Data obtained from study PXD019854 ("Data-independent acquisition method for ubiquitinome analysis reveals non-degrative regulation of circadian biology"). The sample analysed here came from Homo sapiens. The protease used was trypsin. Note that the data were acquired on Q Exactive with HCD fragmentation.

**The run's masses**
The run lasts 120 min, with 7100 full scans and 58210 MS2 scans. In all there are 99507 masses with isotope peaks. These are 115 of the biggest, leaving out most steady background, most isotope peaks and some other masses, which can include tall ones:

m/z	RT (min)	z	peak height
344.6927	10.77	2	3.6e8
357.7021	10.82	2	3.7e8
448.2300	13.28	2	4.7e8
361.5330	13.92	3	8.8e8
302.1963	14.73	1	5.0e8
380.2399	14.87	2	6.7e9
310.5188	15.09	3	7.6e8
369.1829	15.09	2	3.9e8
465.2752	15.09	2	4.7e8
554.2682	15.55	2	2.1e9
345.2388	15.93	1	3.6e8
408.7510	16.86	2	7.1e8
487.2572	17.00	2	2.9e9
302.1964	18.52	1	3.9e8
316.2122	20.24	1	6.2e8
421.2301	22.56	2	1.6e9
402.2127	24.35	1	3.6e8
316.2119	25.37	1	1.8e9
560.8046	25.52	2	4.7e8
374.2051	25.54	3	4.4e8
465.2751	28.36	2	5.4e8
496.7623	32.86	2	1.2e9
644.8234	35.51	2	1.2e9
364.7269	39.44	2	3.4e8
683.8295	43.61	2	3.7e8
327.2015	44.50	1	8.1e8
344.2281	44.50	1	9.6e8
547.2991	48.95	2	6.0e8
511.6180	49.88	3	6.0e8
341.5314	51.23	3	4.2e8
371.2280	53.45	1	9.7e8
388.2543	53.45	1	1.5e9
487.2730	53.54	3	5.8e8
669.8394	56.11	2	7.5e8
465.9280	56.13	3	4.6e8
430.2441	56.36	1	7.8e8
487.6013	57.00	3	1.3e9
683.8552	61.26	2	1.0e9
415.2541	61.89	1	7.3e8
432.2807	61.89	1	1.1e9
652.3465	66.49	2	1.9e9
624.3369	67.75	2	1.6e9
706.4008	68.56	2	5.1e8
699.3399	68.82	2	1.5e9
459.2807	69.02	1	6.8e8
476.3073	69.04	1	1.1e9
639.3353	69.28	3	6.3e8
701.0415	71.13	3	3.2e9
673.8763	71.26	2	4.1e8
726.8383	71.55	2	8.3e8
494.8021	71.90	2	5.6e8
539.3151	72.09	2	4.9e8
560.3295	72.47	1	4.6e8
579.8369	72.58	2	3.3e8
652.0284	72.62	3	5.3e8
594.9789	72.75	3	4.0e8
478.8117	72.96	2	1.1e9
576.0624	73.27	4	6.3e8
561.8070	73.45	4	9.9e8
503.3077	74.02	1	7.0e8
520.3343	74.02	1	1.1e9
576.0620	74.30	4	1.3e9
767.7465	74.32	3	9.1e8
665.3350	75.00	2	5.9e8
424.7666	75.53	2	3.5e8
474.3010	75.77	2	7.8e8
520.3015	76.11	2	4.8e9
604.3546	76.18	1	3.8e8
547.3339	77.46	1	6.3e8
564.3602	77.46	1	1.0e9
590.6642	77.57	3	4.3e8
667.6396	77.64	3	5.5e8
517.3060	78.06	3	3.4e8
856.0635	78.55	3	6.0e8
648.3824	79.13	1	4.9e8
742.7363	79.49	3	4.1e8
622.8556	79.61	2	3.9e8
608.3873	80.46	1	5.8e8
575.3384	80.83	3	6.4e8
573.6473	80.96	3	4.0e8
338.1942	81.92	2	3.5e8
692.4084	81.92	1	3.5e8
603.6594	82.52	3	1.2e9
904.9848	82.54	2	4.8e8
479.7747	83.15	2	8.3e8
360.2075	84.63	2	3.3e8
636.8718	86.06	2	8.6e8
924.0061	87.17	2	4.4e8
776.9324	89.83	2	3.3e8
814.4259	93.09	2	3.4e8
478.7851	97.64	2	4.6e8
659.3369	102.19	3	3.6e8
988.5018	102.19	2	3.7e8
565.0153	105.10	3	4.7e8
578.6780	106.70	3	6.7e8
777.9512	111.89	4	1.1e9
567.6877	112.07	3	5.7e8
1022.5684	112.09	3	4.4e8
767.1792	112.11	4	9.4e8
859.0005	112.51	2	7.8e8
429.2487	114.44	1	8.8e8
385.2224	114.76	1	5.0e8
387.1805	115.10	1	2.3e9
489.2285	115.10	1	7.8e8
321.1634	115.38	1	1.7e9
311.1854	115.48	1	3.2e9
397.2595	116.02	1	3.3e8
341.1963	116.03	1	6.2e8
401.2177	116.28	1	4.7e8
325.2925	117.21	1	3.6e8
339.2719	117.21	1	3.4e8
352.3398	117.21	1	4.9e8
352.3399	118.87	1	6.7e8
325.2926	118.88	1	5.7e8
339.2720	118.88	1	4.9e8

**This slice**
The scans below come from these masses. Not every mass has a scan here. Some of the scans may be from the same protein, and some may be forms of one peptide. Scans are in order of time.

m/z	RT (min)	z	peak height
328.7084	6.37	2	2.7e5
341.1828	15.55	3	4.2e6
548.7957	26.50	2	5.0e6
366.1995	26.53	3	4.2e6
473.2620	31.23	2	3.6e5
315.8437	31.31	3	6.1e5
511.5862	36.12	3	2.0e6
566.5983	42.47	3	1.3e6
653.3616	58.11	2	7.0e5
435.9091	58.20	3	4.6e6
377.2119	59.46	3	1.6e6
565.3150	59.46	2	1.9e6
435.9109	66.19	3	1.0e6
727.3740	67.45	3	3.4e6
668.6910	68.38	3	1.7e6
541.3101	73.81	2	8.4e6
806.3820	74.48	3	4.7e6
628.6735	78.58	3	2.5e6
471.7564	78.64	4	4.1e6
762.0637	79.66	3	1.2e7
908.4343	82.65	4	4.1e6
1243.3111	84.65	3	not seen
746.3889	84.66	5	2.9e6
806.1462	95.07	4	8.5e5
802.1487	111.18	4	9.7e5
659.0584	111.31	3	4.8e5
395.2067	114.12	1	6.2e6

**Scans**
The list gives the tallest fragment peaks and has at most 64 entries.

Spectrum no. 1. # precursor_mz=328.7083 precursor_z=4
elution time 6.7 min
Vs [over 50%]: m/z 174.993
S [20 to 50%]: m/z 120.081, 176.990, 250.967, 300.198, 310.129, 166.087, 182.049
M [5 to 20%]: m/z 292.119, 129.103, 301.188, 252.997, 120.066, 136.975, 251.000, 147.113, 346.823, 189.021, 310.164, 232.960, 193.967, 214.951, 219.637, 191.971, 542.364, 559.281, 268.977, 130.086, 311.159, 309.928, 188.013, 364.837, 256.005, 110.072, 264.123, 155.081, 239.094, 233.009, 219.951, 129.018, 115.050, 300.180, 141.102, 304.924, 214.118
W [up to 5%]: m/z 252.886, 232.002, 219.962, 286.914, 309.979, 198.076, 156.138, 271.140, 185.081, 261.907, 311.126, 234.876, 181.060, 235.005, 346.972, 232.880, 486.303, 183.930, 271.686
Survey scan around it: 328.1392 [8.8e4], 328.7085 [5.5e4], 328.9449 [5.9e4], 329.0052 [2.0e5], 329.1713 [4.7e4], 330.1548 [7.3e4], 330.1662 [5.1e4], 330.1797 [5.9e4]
Peak identities: none made
Likeliest peptide: unknown

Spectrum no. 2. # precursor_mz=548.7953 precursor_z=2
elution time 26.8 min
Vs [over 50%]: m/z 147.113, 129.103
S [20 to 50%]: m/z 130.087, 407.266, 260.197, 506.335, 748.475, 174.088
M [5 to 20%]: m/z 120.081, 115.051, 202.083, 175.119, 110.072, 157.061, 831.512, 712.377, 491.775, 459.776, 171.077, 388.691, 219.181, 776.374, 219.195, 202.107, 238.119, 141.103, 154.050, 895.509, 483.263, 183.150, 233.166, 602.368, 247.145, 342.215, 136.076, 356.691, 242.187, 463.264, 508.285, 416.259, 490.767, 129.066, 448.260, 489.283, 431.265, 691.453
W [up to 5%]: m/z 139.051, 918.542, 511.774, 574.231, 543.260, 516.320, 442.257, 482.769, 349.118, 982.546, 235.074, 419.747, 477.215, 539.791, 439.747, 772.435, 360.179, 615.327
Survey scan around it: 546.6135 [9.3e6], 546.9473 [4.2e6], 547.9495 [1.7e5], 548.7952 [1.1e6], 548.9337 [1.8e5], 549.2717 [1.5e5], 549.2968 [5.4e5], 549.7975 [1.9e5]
Peak identities: 147.113 y1 +K | 260.197 y2 +L | 407.266 y3 +F | 506.335 y4 +V | 748.475 y5 +K(gg) | 895.509 y6 +M(ox) | 448.260 y6++ | 982.546 y7 +S | 491.775 y7++ | 202.083 b2 +NS | 349.118 b3 +M(ox) | 129.103 y1-H2O | 130.087 y1-NH3 | 242.187 y2-H2O | 831.512 y6-CH4SO | 416.259 y6-CH4SO++ | 439.747 y6-NH3++ | 918.542 y7-CH4SO | 459.776 y7-CH4SO++ | 482.769 y7-H2O++ | 483.263 y7-NH3++ | 574.231 b4-NH3 | 174.088 a2 | 539.791 p-H2O++ | 235.074 SM(ox) internal | 247.145 VF internal | 342.215 K(gg)V internal | 477.215 SM(ox)K(gg) internal | 489.283 K(gg)VF internal | 602.368 K(gg)VFL internal | 120.081 imm F
Likeliest peptide: NSM(ox)K(gg)VFLK
P(correct): 99%
Not ruled out: none in contention
Protein: Semaphorin-4B (SEMA4B, Q9NPR2)

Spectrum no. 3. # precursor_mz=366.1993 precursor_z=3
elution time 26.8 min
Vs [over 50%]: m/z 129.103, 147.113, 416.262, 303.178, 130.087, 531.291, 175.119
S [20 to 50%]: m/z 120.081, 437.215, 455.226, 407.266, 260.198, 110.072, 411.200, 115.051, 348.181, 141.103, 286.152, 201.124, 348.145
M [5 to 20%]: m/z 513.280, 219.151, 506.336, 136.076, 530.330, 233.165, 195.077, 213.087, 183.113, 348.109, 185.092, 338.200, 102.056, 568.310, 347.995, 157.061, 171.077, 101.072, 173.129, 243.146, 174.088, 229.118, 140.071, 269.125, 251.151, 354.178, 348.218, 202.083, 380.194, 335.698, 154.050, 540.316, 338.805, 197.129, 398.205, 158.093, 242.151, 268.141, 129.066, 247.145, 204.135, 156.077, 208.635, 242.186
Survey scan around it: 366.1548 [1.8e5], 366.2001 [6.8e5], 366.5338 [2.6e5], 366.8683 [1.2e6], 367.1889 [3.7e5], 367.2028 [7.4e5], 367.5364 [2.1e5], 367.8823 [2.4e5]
The same neutral mass as scan 2, at another charge and at about the same time. Recurring here: scan 2's b2, y1, y2, y3 and y4.
Peak identities: 147.113 y1 +K | 260.198 y2 +L | 407.266 y3 +F | 204.135 y3++ | 506.336 y4 +V | 202.083 b2 +NS | 129.103 y1-H2O | 130.087 y1-NH3 | 242.186 y2-H2O | 174.088 a2 | 120.081 imm F
Likeliest peptide: NSM(ox)K(gg)VFLK
P(correct): 99%
Not ruled out: none in contention
Protein: Semaphorin-4B (SEMA4B, Q9NPR2)

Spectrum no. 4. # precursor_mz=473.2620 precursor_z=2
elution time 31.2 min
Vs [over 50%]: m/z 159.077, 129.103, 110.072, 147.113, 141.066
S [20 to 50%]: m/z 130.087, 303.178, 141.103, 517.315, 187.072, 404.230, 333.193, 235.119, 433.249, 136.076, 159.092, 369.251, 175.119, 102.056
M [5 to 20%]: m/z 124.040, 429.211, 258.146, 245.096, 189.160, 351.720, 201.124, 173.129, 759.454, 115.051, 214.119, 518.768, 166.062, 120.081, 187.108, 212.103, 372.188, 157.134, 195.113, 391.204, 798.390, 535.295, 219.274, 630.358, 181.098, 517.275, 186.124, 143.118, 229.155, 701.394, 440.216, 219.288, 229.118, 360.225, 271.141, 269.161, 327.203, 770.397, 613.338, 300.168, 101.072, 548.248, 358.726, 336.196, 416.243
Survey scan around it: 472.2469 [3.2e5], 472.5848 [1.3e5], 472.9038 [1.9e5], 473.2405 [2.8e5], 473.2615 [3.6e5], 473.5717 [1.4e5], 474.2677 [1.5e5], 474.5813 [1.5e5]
Peak identities: 147.113 y1 +K | 333.193 y2 +W | 404.230 y3 +A | 517.315 y4 +I | 759.454 y5 +K(gg) | 187.072 b2 +DA | 429.211 b3 +K(gg) | 613.338 b5 +IA | 129.103 y1-H2O | 130.087 y1-NH3 | 391.204 b6-H2O++ | 159.077 a2 | 159.092 imm W
Likeliest peptide: DAK(gg)IAWK
P(correct): 99%
Not ruled out: none in contention
Protein: Probable JmjC domain-containing histone demethylation protein 2C (JMJD1C, Q15652)

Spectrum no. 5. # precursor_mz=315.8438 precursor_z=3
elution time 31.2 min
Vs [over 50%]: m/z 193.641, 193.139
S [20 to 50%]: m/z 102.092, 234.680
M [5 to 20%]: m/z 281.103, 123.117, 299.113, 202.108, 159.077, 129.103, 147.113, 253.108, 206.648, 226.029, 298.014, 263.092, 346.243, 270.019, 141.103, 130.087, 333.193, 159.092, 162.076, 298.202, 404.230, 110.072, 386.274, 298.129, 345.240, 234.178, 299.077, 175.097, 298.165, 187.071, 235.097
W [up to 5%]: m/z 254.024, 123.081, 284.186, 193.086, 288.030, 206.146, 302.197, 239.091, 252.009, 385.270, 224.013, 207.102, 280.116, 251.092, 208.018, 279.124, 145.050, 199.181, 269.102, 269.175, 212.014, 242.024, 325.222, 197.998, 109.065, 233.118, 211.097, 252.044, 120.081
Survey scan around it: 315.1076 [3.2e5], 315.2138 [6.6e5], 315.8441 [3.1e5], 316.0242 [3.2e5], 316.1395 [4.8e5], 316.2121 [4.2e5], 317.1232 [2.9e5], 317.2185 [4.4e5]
The same neutral mass as scan 4, at another charge and at about the same time. Recurring here: scan 4's b2, y1, y2 and y3.
Peak identities: 147.113 y1 +K | 333.193 y2 +W | 404.230 y3 +A | 187.071 b2 +DA | 129.103 y1-H2O | 130.087 y1-NH3 | 298.165 b5-H2O++ | 159.077 a2 | 159.092 imm W
Likeliest peptide: DAK(gg)IAWK
P(correct): 90%
Not ruled out: none in contention
Protein: Probable JmjC domain-containing histone demethylation protein 2C (JMJD1C, Q15652)

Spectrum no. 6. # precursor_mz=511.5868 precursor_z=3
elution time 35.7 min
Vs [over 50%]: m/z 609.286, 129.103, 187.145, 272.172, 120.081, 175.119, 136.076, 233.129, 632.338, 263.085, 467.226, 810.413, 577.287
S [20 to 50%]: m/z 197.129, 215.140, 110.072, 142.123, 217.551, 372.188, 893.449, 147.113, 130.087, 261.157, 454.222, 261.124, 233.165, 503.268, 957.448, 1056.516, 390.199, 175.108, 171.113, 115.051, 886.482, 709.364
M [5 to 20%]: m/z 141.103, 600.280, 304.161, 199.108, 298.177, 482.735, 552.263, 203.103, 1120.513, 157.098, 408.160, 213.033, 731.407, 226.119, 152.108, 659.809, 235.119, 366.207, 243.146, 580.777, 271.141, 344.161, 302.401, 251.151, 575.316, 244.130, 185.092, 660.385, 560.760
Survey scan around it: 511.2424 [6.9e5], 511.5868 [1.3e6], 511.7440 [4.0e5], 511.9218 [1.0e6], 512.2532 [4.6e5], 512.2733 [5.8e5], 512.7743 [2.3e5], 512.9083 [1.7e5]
Peak identities: 175.119 y1 +R | 304.161 y2 +E | 467.226 y3 +Y | 709.364 y4 +K(gg) | 810.413 y5 +T | 957.448 y6 +M(ox) | 1120.513 y7 +Y | 560.760 y7++ | 609.286 y8++ +P | 659.809 y9++ +T | 215.140 b2 +IT | 893.449 y6-CH4SO | 1056.516 y7-CH4SO | 577.287 y8-CH4SO++ | 600.280 y8-H2O++ | 197.129 b2-H2O | 298.177 b3-H2O | 187.145 a2 | 408.160 PYM(ox) internal | 136.076 imm Y
Likeliest peptide: ITTPYM(ox)TK(gg)YER
P(correct): 99%
Not ruled out: none in contention
Protein: DNA-directed RNA polymerases I, II, and III subunit RPABC2 (POLR2F, P61218)

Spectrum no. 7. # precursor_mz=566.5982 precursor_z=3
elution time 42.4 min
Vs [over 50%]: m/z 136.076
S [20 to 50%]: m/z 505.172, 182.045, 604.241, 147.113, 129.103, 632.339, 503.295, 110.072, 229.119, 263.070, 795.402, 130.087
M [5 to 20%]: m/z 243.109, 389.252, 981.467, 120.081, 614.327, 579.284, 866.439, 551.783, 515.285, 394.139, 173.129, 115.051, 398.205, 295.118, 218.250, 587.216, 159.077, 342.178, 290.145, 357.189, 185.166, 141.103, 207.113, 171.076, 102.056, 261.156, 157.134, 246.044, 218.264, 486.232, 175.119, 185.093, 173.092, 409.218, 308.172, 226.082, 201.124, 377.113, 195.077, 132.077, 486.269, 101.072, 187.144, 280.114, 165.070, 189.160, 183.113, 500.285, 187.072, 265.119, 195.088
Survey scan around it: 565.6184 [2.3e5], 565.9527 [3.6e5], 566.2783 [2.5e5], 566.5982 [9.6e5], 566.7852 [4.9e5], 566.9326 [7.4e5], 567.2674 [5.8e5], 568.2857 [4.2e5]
Peak identities: 147.113 y1 +K | 389.252 y2 +K(gg) | 503.295 y3 +N | 632.339 y4 +E | 795.402 y5 +Y | 398.205 y5++ | 866.439 y6 +A | 981.467 y7 +D | 263.070 b2 +DM(ox) | 377.113 b3 +N | 505.172 b4 +Q | 604.241 b5 +V | 129.103 y1-H2O | 130.087 y1-NH3 | 486.269 y3-NH3 | 614.327 y4-H2O | 587.216 b5-NH3 | 159.077 DA-CO internal | 187.072 DA internal | 201.124 LD-CO internal | 229.119 LD internal | 243.109 NQ internal | 342.178 NQV internal | 357.189 NK(gg) internal | 486.232 ENK(gg) internal | 101.072 imm Q | 102.056 imm E | 136.076 imm Y
Likeliest peptide: DM(ox)NQVLDAYENK(gg)K
P(correct): 99%
Not ruled out: none in contention
Protein: Tryptophan--tRNA ligase, cytoplasmic (WARS1, P23381)

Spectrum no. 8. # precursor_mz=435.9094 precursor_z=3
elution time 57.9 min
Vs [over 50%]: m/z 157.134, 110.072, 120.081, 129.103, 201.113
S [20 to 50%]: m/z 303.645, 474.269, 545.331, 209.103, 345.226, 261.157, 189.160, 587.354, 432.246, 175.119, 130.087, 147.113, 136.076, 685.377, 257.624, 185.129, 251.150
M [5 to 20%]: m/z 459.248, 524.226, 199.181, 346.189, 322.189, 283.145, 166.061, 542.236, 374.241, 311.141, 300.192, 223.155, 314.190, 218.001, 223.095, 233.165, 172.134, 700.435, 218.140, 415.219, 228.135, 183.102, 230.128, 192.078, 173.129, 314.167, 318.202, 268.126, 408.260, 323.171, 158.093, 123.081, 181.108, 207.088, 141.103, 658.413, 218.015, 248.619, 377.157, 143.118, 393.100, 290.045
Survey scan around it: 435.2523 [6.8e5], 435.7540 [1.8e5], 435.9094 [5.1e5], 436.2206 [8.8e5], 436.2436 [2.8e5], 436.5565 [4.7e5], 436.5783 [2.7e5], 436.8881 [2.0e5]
Peak identities: 175.119 y1 +R | 345.226 y3 +GL | 474.269 y4 +E | 587.354 y5 +L | 700.435 y6 +L | 209.103 b2 +AH | 322.189 b3 +I | 459.248 b4 +H | 230.128 b4++ | 303.645 b5++ +M(ox) | 158.093 y1-NH3 | 181.108 a2 | 110.072 imm H
Likeliest peptide: AHIHM(ox)LLEGLR
P(correct): 99%
Not ruled out: none in contention
Protein: Protein UXT (UXT, Q9UBK9)

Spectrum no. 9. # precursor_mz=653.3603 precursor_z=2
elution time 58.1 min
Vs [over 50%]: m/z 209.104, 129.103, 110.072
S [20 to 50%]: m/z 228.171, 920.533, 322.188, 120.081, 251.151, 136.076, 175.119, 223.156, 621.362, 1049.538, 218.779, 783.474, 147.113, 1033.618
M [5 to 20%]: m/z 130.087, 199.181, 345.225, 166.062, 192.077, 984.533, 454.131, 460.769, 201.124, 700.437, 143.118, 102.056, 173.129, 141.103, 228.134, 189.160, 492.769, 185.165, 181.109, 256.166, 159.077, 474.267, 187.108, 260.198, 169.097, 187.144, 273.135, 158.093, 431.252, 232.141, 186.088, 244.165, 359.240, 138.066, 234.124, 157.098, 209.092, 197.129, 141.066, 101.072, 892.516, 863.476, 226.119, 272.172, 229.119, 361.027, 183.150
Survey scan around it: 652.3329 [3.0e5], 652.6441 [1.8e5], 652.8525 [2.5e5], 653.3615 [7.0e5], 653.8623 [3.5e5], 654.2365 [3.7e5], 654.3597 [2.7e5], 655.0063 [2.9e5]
The same neutral mass as scan 8, at another charge and at about the same time. The peaks in common include scan 8's b2, b3, y1, y3, y4 and y6.
Peak identities: 175.119 y1 +R | 345.225 y3 +GL | 474.267 y4 +E | 700.437 y6 +LL | 984.533 y8 +HM(ox) | 492.769 y8++ | 209.104 b2 +AH | 322.188 b3 +I | 158.093 y1-NH3 | 783.474 y7-CH4SO | 920.533 y8-CH4SO | 460.769 y8-CH4SO++ | 1033.618 y9-CH4SO | 181.109 a2 | 621.362 p-CH4SO++ | 102.056 imm E | 110.072 imm H
Likeliest peptide: AHIHM(ox)LLEGLR
P(correct): 99%
Not ruled out: none in contention
Protein: Protein UXT (UXT, Q9UBK9)

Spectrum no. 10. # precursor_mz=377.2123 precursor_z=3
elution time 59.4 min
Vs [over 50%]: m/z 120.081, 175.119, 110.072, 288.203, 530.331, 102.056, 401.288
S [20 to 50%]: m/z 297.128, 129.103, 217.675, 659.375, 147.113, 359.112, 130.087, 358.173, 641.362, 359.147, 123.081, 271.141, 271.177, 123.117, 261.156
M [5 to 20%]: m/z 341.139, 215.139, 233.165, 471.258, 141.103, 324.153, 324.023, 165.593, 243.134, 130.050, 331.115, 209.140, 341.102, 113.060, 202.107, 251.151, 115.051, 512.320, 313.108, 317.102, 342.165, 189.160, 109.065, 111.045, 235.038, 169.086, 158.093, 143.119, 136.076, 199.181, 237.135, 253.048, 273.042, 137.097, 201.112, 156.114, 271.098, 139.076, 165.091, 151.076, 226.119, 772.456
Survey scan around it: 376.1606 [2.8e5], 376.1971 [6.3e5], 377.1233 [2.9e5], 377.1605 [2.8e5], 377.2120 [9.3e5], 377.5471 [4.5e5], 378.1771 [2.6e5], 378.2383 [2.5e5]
Peak identities: 175.119 y1 +R | 288.203 y2 +L | 401.288 y3 +I | 530.331 y4 +E | 659.375 y5 +E | 772.456 y6 +L | 358.173 b2 +DK(gg) | 471.258 b3 +L | 158.093 y1-NH3 | 271.177 y2-NH3 | 512.320 y4-H2O | 641.362 y5-H2O | 102.056 imm E
Likeliest peptide: DK(gg)LEEILR
P(correct): 50%
Not ruled out: DK(gg)LEELIR - 50%
Leucine and isoleucine cannot be told apart here.
Protein: U2 snRNP-associated SURP motif-containing protein (U2SURP, O15042) (or a close relative)

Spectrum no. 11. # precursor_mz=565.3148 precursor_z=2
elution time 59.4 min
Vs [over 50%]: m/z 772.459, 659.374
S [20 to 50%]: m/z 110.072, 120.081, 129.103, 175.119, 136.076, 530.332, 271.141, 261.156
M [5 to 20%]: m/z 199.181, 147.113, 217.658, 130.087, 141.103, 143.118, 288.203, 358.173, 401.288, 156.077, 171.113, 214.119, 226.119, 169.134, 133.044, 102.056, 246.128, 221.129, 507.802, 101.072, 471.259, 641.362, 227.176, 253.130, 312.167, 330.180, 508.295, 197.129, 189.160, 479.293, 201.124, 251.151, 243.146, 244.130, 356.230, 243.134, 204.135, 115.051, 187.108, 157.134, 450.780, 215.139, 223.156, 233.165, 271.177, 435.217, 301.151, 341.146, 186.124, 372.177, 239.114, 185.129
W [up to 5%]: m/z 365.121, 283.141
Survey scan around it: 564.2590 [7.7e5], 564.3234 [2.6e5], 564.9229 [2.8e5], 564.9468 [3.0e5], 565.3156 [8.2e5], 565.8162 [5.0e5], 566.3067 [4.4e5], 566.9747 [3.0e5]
Peak identities: 175.119 y1 +R | 288.203 y2 +L | 401.288 y3 +I | 530.332 y4 +E | 659.374 y5 +E | 772.459 y6 +L | 507.802 y7++ +K(gg) | 358.173 b2 +DK(gg) | 471.259 b3 +L | 271.177 y2-NH3 | 641.362 y5-H2O | 341.146 b2-NH3 | 330.180 a2 | 372.177 LEE internal | 102.056 imm E
Likeliest peptide: DK(gg)LEEILR
P(correct): 50%
Not ruled out: DK(gg)LEELIR - 50%
Leucine and isoleucine cannot be told apart here.
Protein: U2 snRNP-associated SURP motif-containing protein (U2SURP, O15042) (or a close relative)

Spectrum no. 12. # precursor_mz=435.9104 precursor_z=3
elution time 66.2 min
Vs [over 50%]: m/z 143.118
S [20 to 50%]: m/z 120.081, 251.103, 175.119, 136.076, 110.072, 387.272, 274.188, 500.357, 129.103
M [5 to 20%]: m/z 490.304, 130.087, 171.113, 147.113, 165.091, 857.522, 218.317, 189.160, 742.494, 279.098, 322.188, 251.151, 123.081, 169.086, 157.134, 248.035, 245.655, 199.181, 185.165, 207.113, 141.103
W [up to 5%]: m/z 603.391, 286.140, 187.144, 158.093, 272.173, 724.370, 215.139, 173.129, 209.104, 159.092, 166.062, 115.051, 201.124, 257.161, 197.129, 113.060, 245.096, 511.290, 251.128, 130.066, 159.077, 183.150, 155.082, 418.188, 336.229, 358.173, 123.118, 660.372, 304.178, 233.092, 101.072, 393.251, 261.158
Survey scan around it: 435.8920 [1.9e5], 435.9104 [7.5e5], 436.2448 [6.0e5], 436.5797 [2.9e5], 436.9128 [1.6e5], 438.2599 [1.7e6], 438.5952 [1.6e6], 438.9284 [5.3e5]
Peak identities: 175.119 y1 +R | 274.188 y2 +V | 387.272 y3 +I | 500.357 y4 +L | 742.494 y5 +K(gg) | 857.522 y6 +D | 171.113 b2 +GI | 286.140 b3 +D | 158.093 y1-NH3 | 257.161 y2-NH3 | 143.118 a2 | 251.103 DY-CO internal | 279.098 DY internal | 358.173 DK(gg) internal | 136.076 imm Y
Likeliest peptide: GIDYDK(gg)LIVR
P(correct): 99%
Not ruled out: none in contention
Protein: Tryptophan--tRNA ligase, cytoplasmic (WARS1, P23381)

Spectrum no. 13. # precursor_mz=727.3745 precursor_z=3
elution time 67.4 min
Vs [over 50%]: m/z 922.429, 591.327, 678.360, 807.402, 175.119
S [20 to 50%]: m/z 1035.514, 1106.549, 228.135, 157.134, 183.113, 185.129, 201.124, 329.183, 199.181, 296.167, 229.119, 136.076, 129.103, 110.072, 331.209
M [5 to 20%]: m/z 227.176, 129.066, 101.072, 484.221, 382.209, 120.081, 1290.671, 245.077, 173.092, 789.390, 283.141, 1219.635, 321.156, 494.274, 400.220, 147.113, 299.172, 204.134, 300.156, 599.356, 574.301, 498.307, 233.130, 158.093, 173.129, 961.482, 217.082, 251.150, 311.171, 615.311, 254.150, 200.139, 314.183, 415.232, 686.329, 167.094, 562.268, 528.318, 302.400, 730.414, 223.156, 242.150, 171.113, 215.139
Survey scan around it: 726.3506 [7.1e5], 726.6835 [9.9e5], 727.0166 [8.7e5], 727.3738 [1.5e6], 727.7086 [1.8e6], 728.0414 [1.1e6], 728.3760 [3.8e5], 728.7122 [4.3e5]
Peak identities: 175.119 y1 +R | 331.209 y3 +GV | 494.274 y4 +Y | 591.327 y5 +P | 296.167 y5++ | 678.360 y6 +S | 807.402 y7 +E | 922.429 y8 +D | 1035.514 y9 +L | 1106.549 y10 +A | 1219.635 y11 +L | 1290.671 y12 +A | 129.066 b2 +GA | 228.135 b3 +V | 329.183 b4 +T | 400.220 b5 +A | 961.482 b9 | 158.093 y1-NH3 | 314.183 y3-NH3 | 574.301 y5-NH3 | 789.390 y7-H2O | 311.171 b4-H2O | 382.209 b5-H2O | 101.072 a2 | 200.139 a3 | 157.134 AL-CO internal | 171.113 AV internal | 173.092 TA internal | 173.129 VT-CO internal | 183.113 VT-H2O internal | 185.129 AL internal | 201.124 VT internal | 217.082 ES internal | 229.119 LD internal | 245.077 DE internal | 300.156 ALD internal | 415.232 TK(gg)A internal | 498.307 K(gg)ALA internal | 528.318 TK(gg)AL internal | 562.268 AM(ox)TK(gg) internal | 136.076 imm Y
Likeliest peptide: GAVTAM(ox)TK(gg)ALALDESPYGVR
P(correct): 99%
Not ruled out: none in contention
Protein: L-fucose dehydrogenase (HSD17B14, Q9BPX1)

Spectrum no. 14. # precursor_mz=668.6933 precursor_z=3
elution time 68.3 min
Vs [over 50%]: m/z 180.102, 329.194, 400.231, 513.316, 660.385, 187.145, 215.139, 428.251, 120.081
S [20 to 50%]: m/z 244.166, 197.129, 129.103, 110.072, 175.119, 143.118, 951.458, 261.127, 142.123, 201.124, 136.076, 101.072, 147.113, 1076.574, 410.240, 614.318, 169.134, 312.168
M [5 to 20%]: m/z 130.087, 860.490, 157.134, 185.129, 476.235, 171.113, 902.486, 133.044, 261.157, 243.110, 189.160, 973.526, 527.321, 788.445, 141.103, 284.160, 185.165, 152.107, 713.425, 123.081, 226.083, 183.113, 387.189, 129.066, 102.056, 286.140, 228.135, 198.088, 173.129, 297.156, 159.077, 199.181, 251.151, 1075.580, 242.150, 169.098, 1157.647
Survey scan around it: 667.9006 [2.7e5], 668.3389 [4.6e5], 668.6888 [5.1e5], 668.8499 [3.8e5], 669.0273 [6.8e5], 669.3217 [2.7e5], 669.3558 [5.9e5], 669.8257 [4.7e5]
Peak identities: 175.119 y1 +R | 329.194 y3 +PG | 400.231 y4 +A | 513.316 y5 +L | 660.385 y6 +F | 788.445 y7 +Q | 902.486 y8 +N | 973.526 y9 +A | 1157.647 y11 +AL | 215.139 b2 +LT | 476.235 b5 +SSS | 312.168 y3-NH3 | 197.129 b2-H2O | 284.160 b3-H2O | 187.145 a2 | 141.103 AP-CO internal | 157.134 AL-CO internal | 169.098 AP internal | 185.129 AL internal | 243.110 NQ internal | 101.072 imm Q | 102.056 imm E | 120.081 imm F
Likeliest peptide: LTSSSEK(gg)ALANQFLAPGR
P(correct): 90%
Not ruled out: none in contention
Protein: Vesicle transport protein USE1 (USE1, Q9NZ43)

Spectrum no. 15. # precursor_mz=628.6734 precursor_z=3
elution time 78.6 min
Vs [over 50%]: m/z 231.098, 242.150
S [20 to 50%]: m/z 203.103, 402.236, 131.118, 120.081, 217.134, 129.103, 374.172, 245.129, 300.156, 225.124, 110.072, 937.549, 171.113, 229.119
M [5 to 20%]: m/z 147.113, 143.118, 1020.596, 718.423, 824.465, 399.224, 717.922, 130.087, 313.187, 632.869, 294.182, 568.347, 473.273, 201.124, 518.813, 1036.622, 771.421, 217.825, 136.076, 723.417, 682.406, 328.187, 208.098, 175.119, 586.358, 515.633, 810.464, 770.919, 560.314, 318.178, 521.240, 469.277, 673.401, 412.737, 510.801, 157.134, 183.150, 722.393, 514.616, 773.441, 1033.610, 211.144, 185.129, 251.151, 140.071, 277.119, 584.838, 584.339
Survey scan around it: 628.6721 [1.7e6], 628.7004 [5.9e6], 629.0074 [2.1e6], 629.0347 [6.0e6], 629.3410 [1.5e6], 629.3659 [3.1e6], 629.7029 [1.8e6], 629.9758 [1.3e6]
Peak identities: 147.113 y1 +K | 318.178 y3 +GN | 560.314 y4 +K(gg) | 673.401 y5 +L | 810.464 y6 +H | 1020.596 y8 +PL | 510.801 y8++ | 584.339 y9++ +F | 722.393 y11++ +FE | 770.919 y12++ +P | 231.098 b2 +TE | 129.103 y1-H2O | 130.087 y1-NH3 | 203.103 a2 | 374.172 PFE internal | 521.240 PFEF internal | 110.072 imm H | 120.081 imm F | 584.838 y9++ iso1 | 771.421 y12++ iso1
Likeliest peptide: TEIPFEFPLHLK(gg)GNK
P(correct): 99%
Not ruled out: none in contention
Protein: Vacuolar protein sorting-associated protein 26C (VPS26C, O14972)

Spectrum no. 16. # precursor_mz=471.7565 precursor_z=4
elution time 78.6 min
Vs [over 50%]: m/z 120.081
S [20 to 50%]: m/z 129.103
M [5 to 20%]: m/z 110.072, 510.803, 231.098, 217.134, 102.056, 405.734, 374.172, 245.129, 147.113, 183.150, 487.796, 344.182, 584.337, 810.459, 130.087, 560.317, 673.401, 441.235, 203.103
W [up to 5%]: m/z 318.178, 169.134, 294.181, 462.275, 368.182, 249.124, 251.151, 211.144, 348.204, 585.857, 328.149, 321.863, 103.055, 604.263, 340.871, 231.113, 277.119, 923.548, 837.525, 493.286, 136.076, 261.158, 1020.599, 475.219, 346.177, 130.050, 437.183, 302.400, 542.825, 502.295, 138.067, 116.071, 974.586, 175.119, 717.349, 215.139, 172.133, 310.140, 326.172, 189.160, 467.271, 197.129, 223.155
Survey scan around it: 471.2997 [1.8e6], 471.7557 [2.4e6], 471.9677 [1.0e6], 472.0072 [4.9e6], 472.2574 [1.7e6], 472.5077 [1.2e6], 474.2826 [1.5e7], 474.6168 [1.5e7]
Same neutral mass as scan 15, at another charge and at about the same time. The peaks in common include that scan's y1, y3, y4, y5, y6, y8, y8++ and y9++.
Peak identities: 147.113 y1 +K | 261.158 y2 +N | 318.178 y3 +G | 560.317 y4 +K(gg) | 673.401 y5 +L | 810.459 y6 +H | 405.734 y6++ | 923.548 y7 +L | 462.275 y7++ | 1020.599 y8 +P | 510.803 y8++ | 340.871 y8+++ | 584.337 y9++ +F | 231.098 b2 +TE | 344.182 b3 +I | 441.235 b4 +P | 717.349 b6 +FE | 129.103 y1-H2O | 130.087 y1-NH3 | 326.172 b3-H2O | 203.103 a2 | 183.150 IP-CO internal | 211.144 IP internal | 217.134 PF-CO internal | 223.155 LH-CO internal | 245.129 PF internal | 249.124 FE-CO internal | 251.151 LH internal | 277.119 FE internal | 348.204 PLH internal | 374.172 PFE internal | 493.286 HLK(gg) internal | 102.056 imm E | 110.072 imm H | 120.081 imm F
Likeliest peptide: TEIPFEFPLHLK(gg)GNK
P(correct): 99%
Not ruled out: none in contention
Protein: Vacuolar protein sorting-associated protein 26C (VPS26C, O14972)

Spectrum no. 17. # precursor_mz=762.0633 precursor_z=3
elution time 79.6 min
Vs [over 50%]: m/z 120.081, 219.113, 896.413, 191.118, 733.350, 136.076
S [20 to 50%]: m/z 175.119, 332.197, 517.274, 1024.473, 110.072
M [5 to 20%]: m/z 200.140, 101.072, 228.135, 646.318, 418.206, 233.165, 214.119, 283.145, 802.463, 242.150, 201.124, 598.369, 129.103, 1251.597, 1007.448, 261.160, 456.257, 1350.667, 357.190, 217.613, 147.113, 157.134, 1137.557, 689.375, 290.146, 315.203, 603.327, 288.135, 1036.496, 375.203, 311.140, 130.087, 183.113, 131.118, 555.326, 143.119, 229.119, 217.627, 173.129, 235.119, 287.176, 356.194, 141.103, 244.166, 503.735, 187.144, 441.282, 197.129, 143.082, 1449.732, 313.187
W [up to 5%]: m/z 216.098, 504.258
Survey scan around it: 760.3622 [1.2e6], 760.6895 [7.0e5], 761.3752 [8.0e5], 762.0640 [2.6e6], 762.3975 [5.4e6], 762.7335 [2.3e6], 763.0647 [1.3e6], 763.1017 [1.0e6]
Peak identities: 175.119 y1 +R | 290.146 y2 +D | 418.206 y3 +Q | 517.274 y4 +V | 646.318 y5 +E | 733.350 y6 +S | 896.413 y7 +Y | 1024.473 y8 +Q | 1137.557 y9 +L | 1251.597 y10 +N | 1350.667 y11 +V | 1449.732 y12 +V | 219.113 b2 +AF | 332.197 b3 +L | 1007.448 y8-NH3 | 503.735 y8-H2O++ | 191.118 a2 | 200.140 NL-CO internal | 201.124 EV-CO internal | 214.119 VN internal | 228.135 NL internal | 229.119 EV internal | 233.165 FL-CO internal | 242.150 LQ internal | 261.160 FL internal | 313.187 VVN internal | 356.194 NLQ internal | 357.190 NK(gg) internal | 375.203 LFN internal | 441.282 K(gg)VV internal | 456.257 NK(gg)V internal | 504.258 FNK(gg) internal | 555.326 NK(gg)VV internal | 603.327 FNK(gg)V internal | 101.072 imm Q | 120.081 imm F | 136.076 imm Y
Likeliest peptide: AFLFNK(gg)VVNLQYSEVQDR
P(correct): 99%
Not ruled out: none in contention
Protein: Protein yippee-like 5 (YPEL5, P62699)

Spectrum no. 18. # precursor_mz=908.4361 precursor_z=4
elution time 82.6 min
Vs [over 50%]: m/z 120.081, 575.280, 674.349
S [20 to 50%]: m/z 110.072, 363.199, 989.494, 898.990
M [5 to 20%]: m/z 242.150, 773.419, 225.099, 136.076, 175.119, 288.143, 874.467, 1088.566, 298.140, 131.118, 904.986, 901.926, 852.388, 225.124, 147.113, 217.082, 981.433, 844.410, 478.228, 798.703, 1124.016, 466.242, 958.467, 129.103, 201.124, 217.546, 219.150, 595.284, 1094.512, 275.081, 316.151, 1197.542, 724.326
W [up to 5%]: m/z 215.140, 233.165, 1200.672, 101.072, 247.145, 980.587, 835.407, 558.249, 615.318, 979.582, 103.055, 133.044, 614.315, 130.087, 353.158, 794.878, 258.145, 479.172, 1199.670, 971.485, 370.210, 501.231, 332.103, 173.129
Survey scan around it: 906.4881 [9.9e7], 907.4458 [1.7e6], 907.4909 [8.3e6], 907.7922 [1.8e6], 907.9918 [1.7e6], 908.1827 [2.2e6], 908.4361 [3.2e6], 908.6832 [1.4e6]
Peak identities: 175.119 y1 +R | 363.199 y3 +TS | 478.228 y4 +D | 575.280 y5 +P | 288.143 y5++ | 674.349 y6 +V | 773.419 y7 +V | 874.467 y8 +T | 989.494 y9 +D | 1088.566 y10 +V | 242.150 b2 +LQ | 794.878 b12++ | 844.410 b13++ +V | 901.926 b14++ +D | 958.467 b15++ +L | 1124.016 b18++ +GC(cam)N | 1197.542 b19++ +F | 798.703 b19+++ | 558.249 y5-NH3 | 971.485 y9-H2O | 225.124 b2-NH3 | 835.407 b13-H2O++ | 173.129 TV-CO internal | 201.124 TV internal | 217.082 SE internal | 219.150 FV-CO internal | 225.099 HS internal | 247.145 FV internal | 275.081 C(cam)N internal | 298.140 VDT-H2O internal | 316.151 VDT internal | 332.103 GC(cam)N internal | 479.172 GC(cam)NF internal | 101.072 imm Q | 110.072 imm H | 120.081 imm F | 133.044 imm C(cam) | 136.076 imm Y
Likeliest peptide: LQEAK(gg)HSELYM(ox)QVDLGC(cam)NFFVDTVVPDTSR isolated at M+2
P(correct): 98%
Not ruled out: none in contention
Protein: Protein UXT (UXT, Q9UBK9)

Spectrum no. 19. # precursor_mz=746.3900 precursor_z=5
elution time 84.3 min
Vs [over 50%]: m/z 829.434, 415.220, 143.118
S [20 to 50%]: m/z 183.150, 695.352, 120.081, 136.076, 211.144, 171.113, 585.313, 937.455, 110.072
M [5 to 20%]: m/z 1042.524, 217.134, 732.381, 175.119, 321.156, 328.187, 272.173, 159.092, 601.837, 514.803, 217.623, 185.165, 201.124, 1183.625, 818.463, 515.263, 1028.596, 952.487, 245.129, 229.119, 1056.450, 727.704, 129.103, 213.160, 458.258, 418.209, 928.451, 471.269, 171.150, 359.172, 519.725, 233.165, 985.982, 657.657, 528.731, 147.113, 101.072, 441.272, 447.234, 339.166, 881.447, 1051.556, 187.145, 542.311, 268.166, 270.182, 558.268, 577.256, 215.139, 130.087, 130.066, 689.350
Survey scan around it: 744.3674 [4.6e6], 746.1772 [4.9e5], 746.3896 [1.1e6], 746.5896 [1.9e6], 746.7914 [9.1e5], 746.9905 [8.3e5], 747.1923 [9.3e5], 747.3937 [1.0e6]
Peak identities: 175.119 y1 +R | 272.173 y2 +P | 471.269 y4 +AQ | 585.313 y5 +N | 732.381 y6 +F | 829.434 y7 +P | 415.220 y7++ | 1183.625 y11 | 171.113 b2 +AV | 268.166 b3 +P | 1042.524 y19-H2O++ | 143.118 a2 | 183.150 PI-CO internal | 187.145 TL-CO internal | 211.144 PI internal | 215.139 TL internal | 217.134 PF-CO internal | 245.129 PF internal | 339.166 PPSG internal | 359.172 PFN internal | 542.311 PIPPH internal | 558.268 PFNAQ internal | 101.072 imm Q | 110.072 imm H | 120.081 imm F | 136.076 imm Y
Likeliest peptide: AVPIPPHPIYIPPSM(ox)M(ox)EHTLPPPPSGLPFNAQPR
P(correct): 90%
Not ruled out: none in contention
Protein: U2 snRNP-associated SURP motif-containing protein (U2SURP, O15042)

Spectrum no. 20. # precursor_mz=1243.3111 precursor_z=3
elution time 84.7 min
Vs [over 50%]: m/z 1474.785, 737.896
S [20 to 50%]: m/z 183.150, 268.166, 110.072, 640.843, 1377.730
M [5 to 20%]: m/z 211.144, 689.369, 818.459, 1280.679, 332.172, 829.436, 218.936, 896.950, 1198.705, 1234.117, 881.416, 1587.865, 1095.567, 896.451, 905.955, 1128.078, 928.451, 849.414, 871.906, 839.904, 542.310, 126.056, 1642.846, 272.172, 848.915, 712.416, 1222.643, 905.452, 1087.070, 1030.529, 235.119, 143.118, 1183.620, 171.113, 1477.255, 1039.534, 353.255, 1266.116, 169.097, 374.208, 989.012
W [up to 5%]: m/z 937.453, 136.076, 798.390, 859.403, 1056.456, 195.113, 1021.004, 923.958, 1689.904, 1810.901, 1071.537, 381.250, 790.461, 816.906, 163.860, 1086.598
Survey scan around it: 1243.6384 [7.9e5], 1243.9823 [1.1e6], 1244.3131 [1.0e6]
The same neutral mass as scan 19, at another charge and at about the same time. The peaks in common include scan 19's b2, b3, y2, y7 and y11.
Peak identities: 272.172 y2 +PR | 829.436 y7 | 1183.620 y11 | 1280.679 y12 +P | 640.843 y12++ | 1377.730 y13 +P | 689.369 y13++ | 1474.785 y14 +P | 737.896 y14++ | 1587.865 y15 +L | 171.113 b2 +AV | 268.166 b3 +P | 381.250 b4 +I | 712.416 b7 +PPH | 1198.705 b11 | 143.118 a2 | 353.255 a4 | 183.150 PI-CO internal | 195.113 PP internal | 211.144 PI internal | 235.119 PH internal | 332.172 PPH internal | 374.208 PIY internal | 542.310 PIPPH internal | 110.072 imm H | 136.076 imm Y
Likeliest peptide: AVPIPPHPIYIPPSM(ox)M(ox)EHTLPPPPSGLPFNAQPR
P(correct): 90%
Not ruled out: none in contention
Protein: U2 snRNP-associated SURP motif-containing protein (U2SURP, O15042)

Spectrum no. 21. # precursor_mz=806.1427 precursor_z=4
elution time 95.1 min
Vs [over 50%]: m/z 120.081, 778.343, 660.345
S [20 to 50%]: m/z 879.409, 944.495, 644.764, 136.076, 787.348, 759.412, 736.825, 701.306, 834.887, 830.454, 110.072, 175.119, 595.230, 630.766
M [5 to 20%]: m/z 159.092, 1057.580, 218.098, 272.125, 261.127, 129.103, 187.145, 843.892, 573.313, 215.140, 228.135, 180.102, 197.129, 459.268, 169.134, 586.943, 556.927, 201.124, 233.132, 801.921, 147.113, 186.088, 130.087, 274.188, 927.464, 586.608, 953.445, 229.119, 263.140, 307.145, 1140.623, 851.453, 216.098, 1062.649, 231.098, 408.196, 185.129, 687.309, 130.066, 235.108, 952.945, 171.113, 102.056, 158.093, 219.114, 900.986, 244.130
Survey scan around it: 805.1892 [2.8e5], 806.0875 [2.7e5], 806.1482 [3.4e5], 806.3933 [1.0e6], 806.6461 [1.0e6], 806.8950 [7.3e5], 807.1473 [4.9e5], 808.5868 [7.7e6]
Peak identities: 175.119 y1 +R | 274.188 y2 +V | 459.268 y4 +GQ | 573.313 y5 +N | 660.345 y6 +S | 759.412 y7 +V | 830.454 y8 +A | 944.495 y9 +N | 1057.580 y10 +I | 595.230 b10++ | 644.764 b11++ +V | 701.306 b12++ +I | 736.825 b13++ +A | 787.348 b14++ +T | 843.892 b15++ +I | 879.409 b16++ +A | 586.608 b16+++ | 952.945 b17++ +F | 158.093 y1-NH3 | 927.464 y9-NH3 | 1140.623 y11-CH4SO | 778.343 b14-H2O++ | 834.887 b15-H2O++ | 235.108 a2 | 171.113 AV internal | 185.129 IA internal | 186.088 NA internal | 187.145 TI-CO internal | 197.129 TI-H2O internal | 215.140 TI internal | 219.114 AF internal | 228.135 IN internal | 233.132 LM(ox)-CO internal | 261.127 LM(ox) internal | 408.196 FLM(ox) internal | 110.072 imm H | 120.081 imm F | 136.076 imm Y | 586.943 b16+++ iso1 | 953.445 b17++ iso1
Likeliest peptide: DFNHSYHAC(cam)GVIATIAFLM(ox)INAVSNGQVR
P(correct): 90%
Not ruled out: none in contention
Protein: Transmembrane protein 50A (TMEM50A, O95807)

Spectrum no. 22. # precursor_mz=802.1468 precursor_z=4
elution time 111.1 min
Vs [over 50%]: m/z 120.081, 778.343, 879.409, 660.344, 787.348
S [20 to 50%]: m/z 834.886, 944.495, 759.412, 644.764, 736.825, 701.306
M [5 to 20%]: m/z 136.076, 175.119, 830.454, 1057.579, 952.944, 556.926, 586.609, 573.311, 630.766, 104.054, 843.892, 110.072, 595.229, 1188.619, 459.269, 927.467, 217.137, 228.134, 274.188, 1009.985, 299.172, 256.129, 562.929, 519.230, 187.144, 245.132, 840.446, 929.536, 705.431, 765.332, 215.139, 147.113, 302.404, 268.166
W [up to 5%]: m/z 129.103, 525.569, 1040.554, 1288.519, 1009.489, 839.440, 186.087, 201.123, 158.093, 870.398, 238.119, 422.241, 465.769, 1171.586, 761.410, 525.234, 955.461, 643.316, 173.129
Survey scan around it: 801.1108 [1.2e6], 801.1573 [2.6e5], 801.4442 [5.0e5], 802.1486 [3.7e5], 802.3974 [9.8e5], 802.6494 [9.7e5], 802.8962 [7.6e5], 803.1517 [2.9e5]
Compared with scan 21, this peptide measures about 15.98 Da lighter. Recurring here: that scan's y2, y4, y5, y6, y7, y8, y9 and y10.
Peak identities: 175.119 y1 +R | 274.188 y2 +V | 459.269 y4 +GQ | 573.311 y5 +N | 660.344 y6 +S | 759.412 y7 +V | 830.454 y8 +A | 944.495 y9 +N | 1057.579 y10 +I | 1188.619 y11 +M | 595.229 b10++ | 1288.519 b11 +V | 644.764 b11++ | 701.306 b12++ +I | 736.825 b13++ +A | 787.348 b14++ +T | 525.234 b14+++ | 843.892 b15++ +I | 562.929 b15+++ | 879.409 b16++ +A | 586.609 b16+++ | 952.944 b17++ +F | 1009.489 b18++ +L | 158.093 y1-NH3 | 643.316 y6-NH3 | 927.467 y9-NH3 | 1040.554 y10-NH3 | 1171.586 y11-NH3 | 778.343 b14-H2O++ | 834.886 b15-H2O++ | 870.398 b16-H2O++ | 186.087 NA internal | 187.144 TI-CO internal | 215.139 TI internal | 217.137 LM-CO internal | 228.134 IN internal | 245.132 LM internal | 299.172 INA internal | 104.054 imm M | 110.072 imm H | 120.081 imm F | 136.076 imm Y | 525.569 b14+++ iso1 | 1009.985 b18++ iso1
Likeliest peptide: DFNHSYHAC(cam)GVIATIAFLMINAVSNGQVR
P(correct): 99%
Not ruled out: none in contention
Protein: Transmembrane protein 50A (TMEM50A, O95807)

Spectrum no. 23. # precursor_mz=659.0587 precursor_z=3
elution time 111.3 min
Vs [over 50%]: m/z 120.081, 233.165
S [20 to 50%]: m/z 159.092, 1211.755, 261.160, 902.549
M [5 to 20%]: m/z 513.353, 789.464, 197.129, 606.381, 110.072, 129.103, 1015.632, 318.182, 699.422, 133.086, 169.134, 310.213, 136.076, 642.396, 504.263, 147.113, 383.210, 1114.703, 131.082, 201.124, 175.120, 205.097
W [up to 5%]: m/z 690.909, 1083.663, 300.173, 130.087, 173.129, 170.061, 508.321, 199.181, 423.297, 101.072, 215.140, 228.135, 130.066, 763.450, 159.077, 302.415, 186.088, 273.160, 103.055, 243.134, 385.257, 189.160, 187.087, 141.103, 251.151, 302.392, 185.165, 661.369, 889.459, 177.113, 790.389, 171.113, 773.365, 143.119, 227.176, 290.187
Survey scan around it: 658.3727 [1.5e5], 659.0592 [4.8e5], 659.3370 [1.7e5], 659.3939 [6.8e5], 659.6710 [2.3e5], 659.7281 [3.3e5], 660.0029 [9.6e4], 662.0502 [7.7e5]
Peak identities: 147.113 y1 +K | 513.353 y4 +PLR | 642.396 y5 +E | 789.464 y6 +F | 902.549 y7 +L | 1015.632 y8 +I | 508.321 y8++ | 1114.703 y9 +V | 1211.755 y10 +P | 606.381 y10++ | 699.422 y11++ +W | 261.160 b2 +FL | 129.103 y1-H2O | 130.087 y1-NH3 | 690.909 y11-NH3++ | 233.165 a2 | 143.119 GI-CO internal | 169.134 PV-CO internal | 171.113 GI internal | 197.129 PV internal | 199.181 IL-CO internal | 205.097 FG internal | 227.176 IL internal | 300.173 IW internal | 310.213 PVI internal | 318.182 LFG internal | 383.210 WPV internal | 423.297 PVIL internal | 504.263 FGIW internal | 120.081 imm F | 159.092 imm W
Likeliest peptide: FLFGIWPVILFEPLRK
P(correct): 98%
Not ruled out: none in contention
Protein: Alkaline ceramidase 3 (ACER3, Q9NUN7)

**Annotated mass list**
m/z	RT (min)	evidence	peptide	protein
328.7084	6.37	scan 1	not assigned	-
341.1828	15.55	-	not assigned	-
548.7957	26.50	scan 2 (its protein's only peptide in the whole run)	NSM(ox)K(gg)VFLK	SEMA4B (rests on one peptide)
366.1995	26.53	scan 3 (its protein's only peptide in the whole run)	NSM(ox)K(gg)VFLK	SEMA4B (rests on one peptide)
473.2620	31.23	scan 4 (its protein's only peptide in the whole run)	DAK(gg)IAWK	JMJD1C (rests on one peptide)
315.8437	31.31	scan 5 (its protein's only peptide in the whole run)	DAK(gg)IAWK	JMJD1C (rests on one peptide)
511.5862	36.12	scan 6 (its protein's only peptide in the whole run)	ITTPYM(ox)TK(gg)YER	POLR2F (rests on one peptide)
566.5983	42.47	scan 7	DM(ox)NQVLDAYENK(gg)K	WARS1
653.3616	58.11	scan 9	AHIHM(ox)LLEGLR	UXT
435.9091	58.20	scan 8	AHIHM(ox)LLEGLR	UXT
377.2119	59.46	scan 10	DK(gg)LEEILR (I or L uncertain)	U2SURP (or a close relative)
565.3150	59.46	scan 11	DK(gg)LEEILR (I or L uncertain)	U2SURP (or a close relative)
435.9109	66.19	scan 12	GIDYDK(gg)LIVR	WARS1
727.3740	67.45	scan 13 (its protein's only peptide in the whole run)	GAVTAM(ox)TK(gg)ALALDESPYGVR	HSD17B14 (rests on one peptide)
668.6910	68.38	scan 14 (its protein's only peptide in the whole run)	LTSSSEK(gg)ALANQFLAPGR	USE1 (rests on one peptide)
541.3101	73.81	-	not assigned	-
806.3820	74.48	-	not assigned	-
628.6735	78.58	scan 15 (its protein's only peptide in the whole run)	TEIPFEFPLHLK(gg)GNK	VPS26C (rests on one peptide)
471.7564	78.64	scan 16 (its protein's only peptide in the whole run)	TEIPFEFPLHLK(gg)GNK	VPS26C (rests on one peptide)
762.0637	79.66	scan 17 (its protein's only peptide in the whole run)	AFLFNK(gg)VVNLQYSEVQDR	YPEL5 (rests on one peptide)
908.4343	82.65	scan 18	LQEAK(gg)HSELYM(ox)QVDLGC(cam)NFFVDTVVPDTSR isolated at M+2	UXT
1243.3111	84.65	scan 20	AVPIPPHPIYIPPSM(ox)M(ox)EHTLPPPPSGLPFNAQPR	U2SURP
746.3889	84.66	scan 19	AVPIPPHPIYIPPSM(ox)M(ox)EHTLPPPPSGLPFNAQPR	U2SURP
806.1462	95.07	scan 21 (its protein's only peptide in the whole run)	DFNHSYHAC(cam)GVIATIAFLM(ox)INAVSNGQVR	TMEM50A (rests on one peptide)
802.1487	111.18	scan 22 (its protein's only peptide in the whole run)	DFNHSYHAC(cam)GVIATIAFLMINAVSNGQVR	TMEM50A (rests on one peptide)
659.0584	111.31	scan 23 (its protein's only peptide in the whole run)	FLFGIWPVILFEPLRK	ACER3 (rests on one peptide)
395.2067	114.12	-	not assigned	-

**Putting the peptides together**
- Scans 7 and 12: 2 peptides of Tryptophan--tRNA ligase, cytoplasmic (WARS1, P23381). These scans cover residues 97-106 and 142-154 of its 471 residues.
- Scans 8, 9 and 18: 2 peptides of Protein UXT (UXT, Q9UBK9). These scans cover residues 59-88 and 133-143 of its 157 residues.
- Scans 10, 11, 19 and 20: 2 peptides of U2 snRNP-associated SURP motif-containing protein (U2SURP, O15042). These scans cover residues 355-388 and 540-547 of its 1029 residues. 1 of the peptides could also come from a close relative.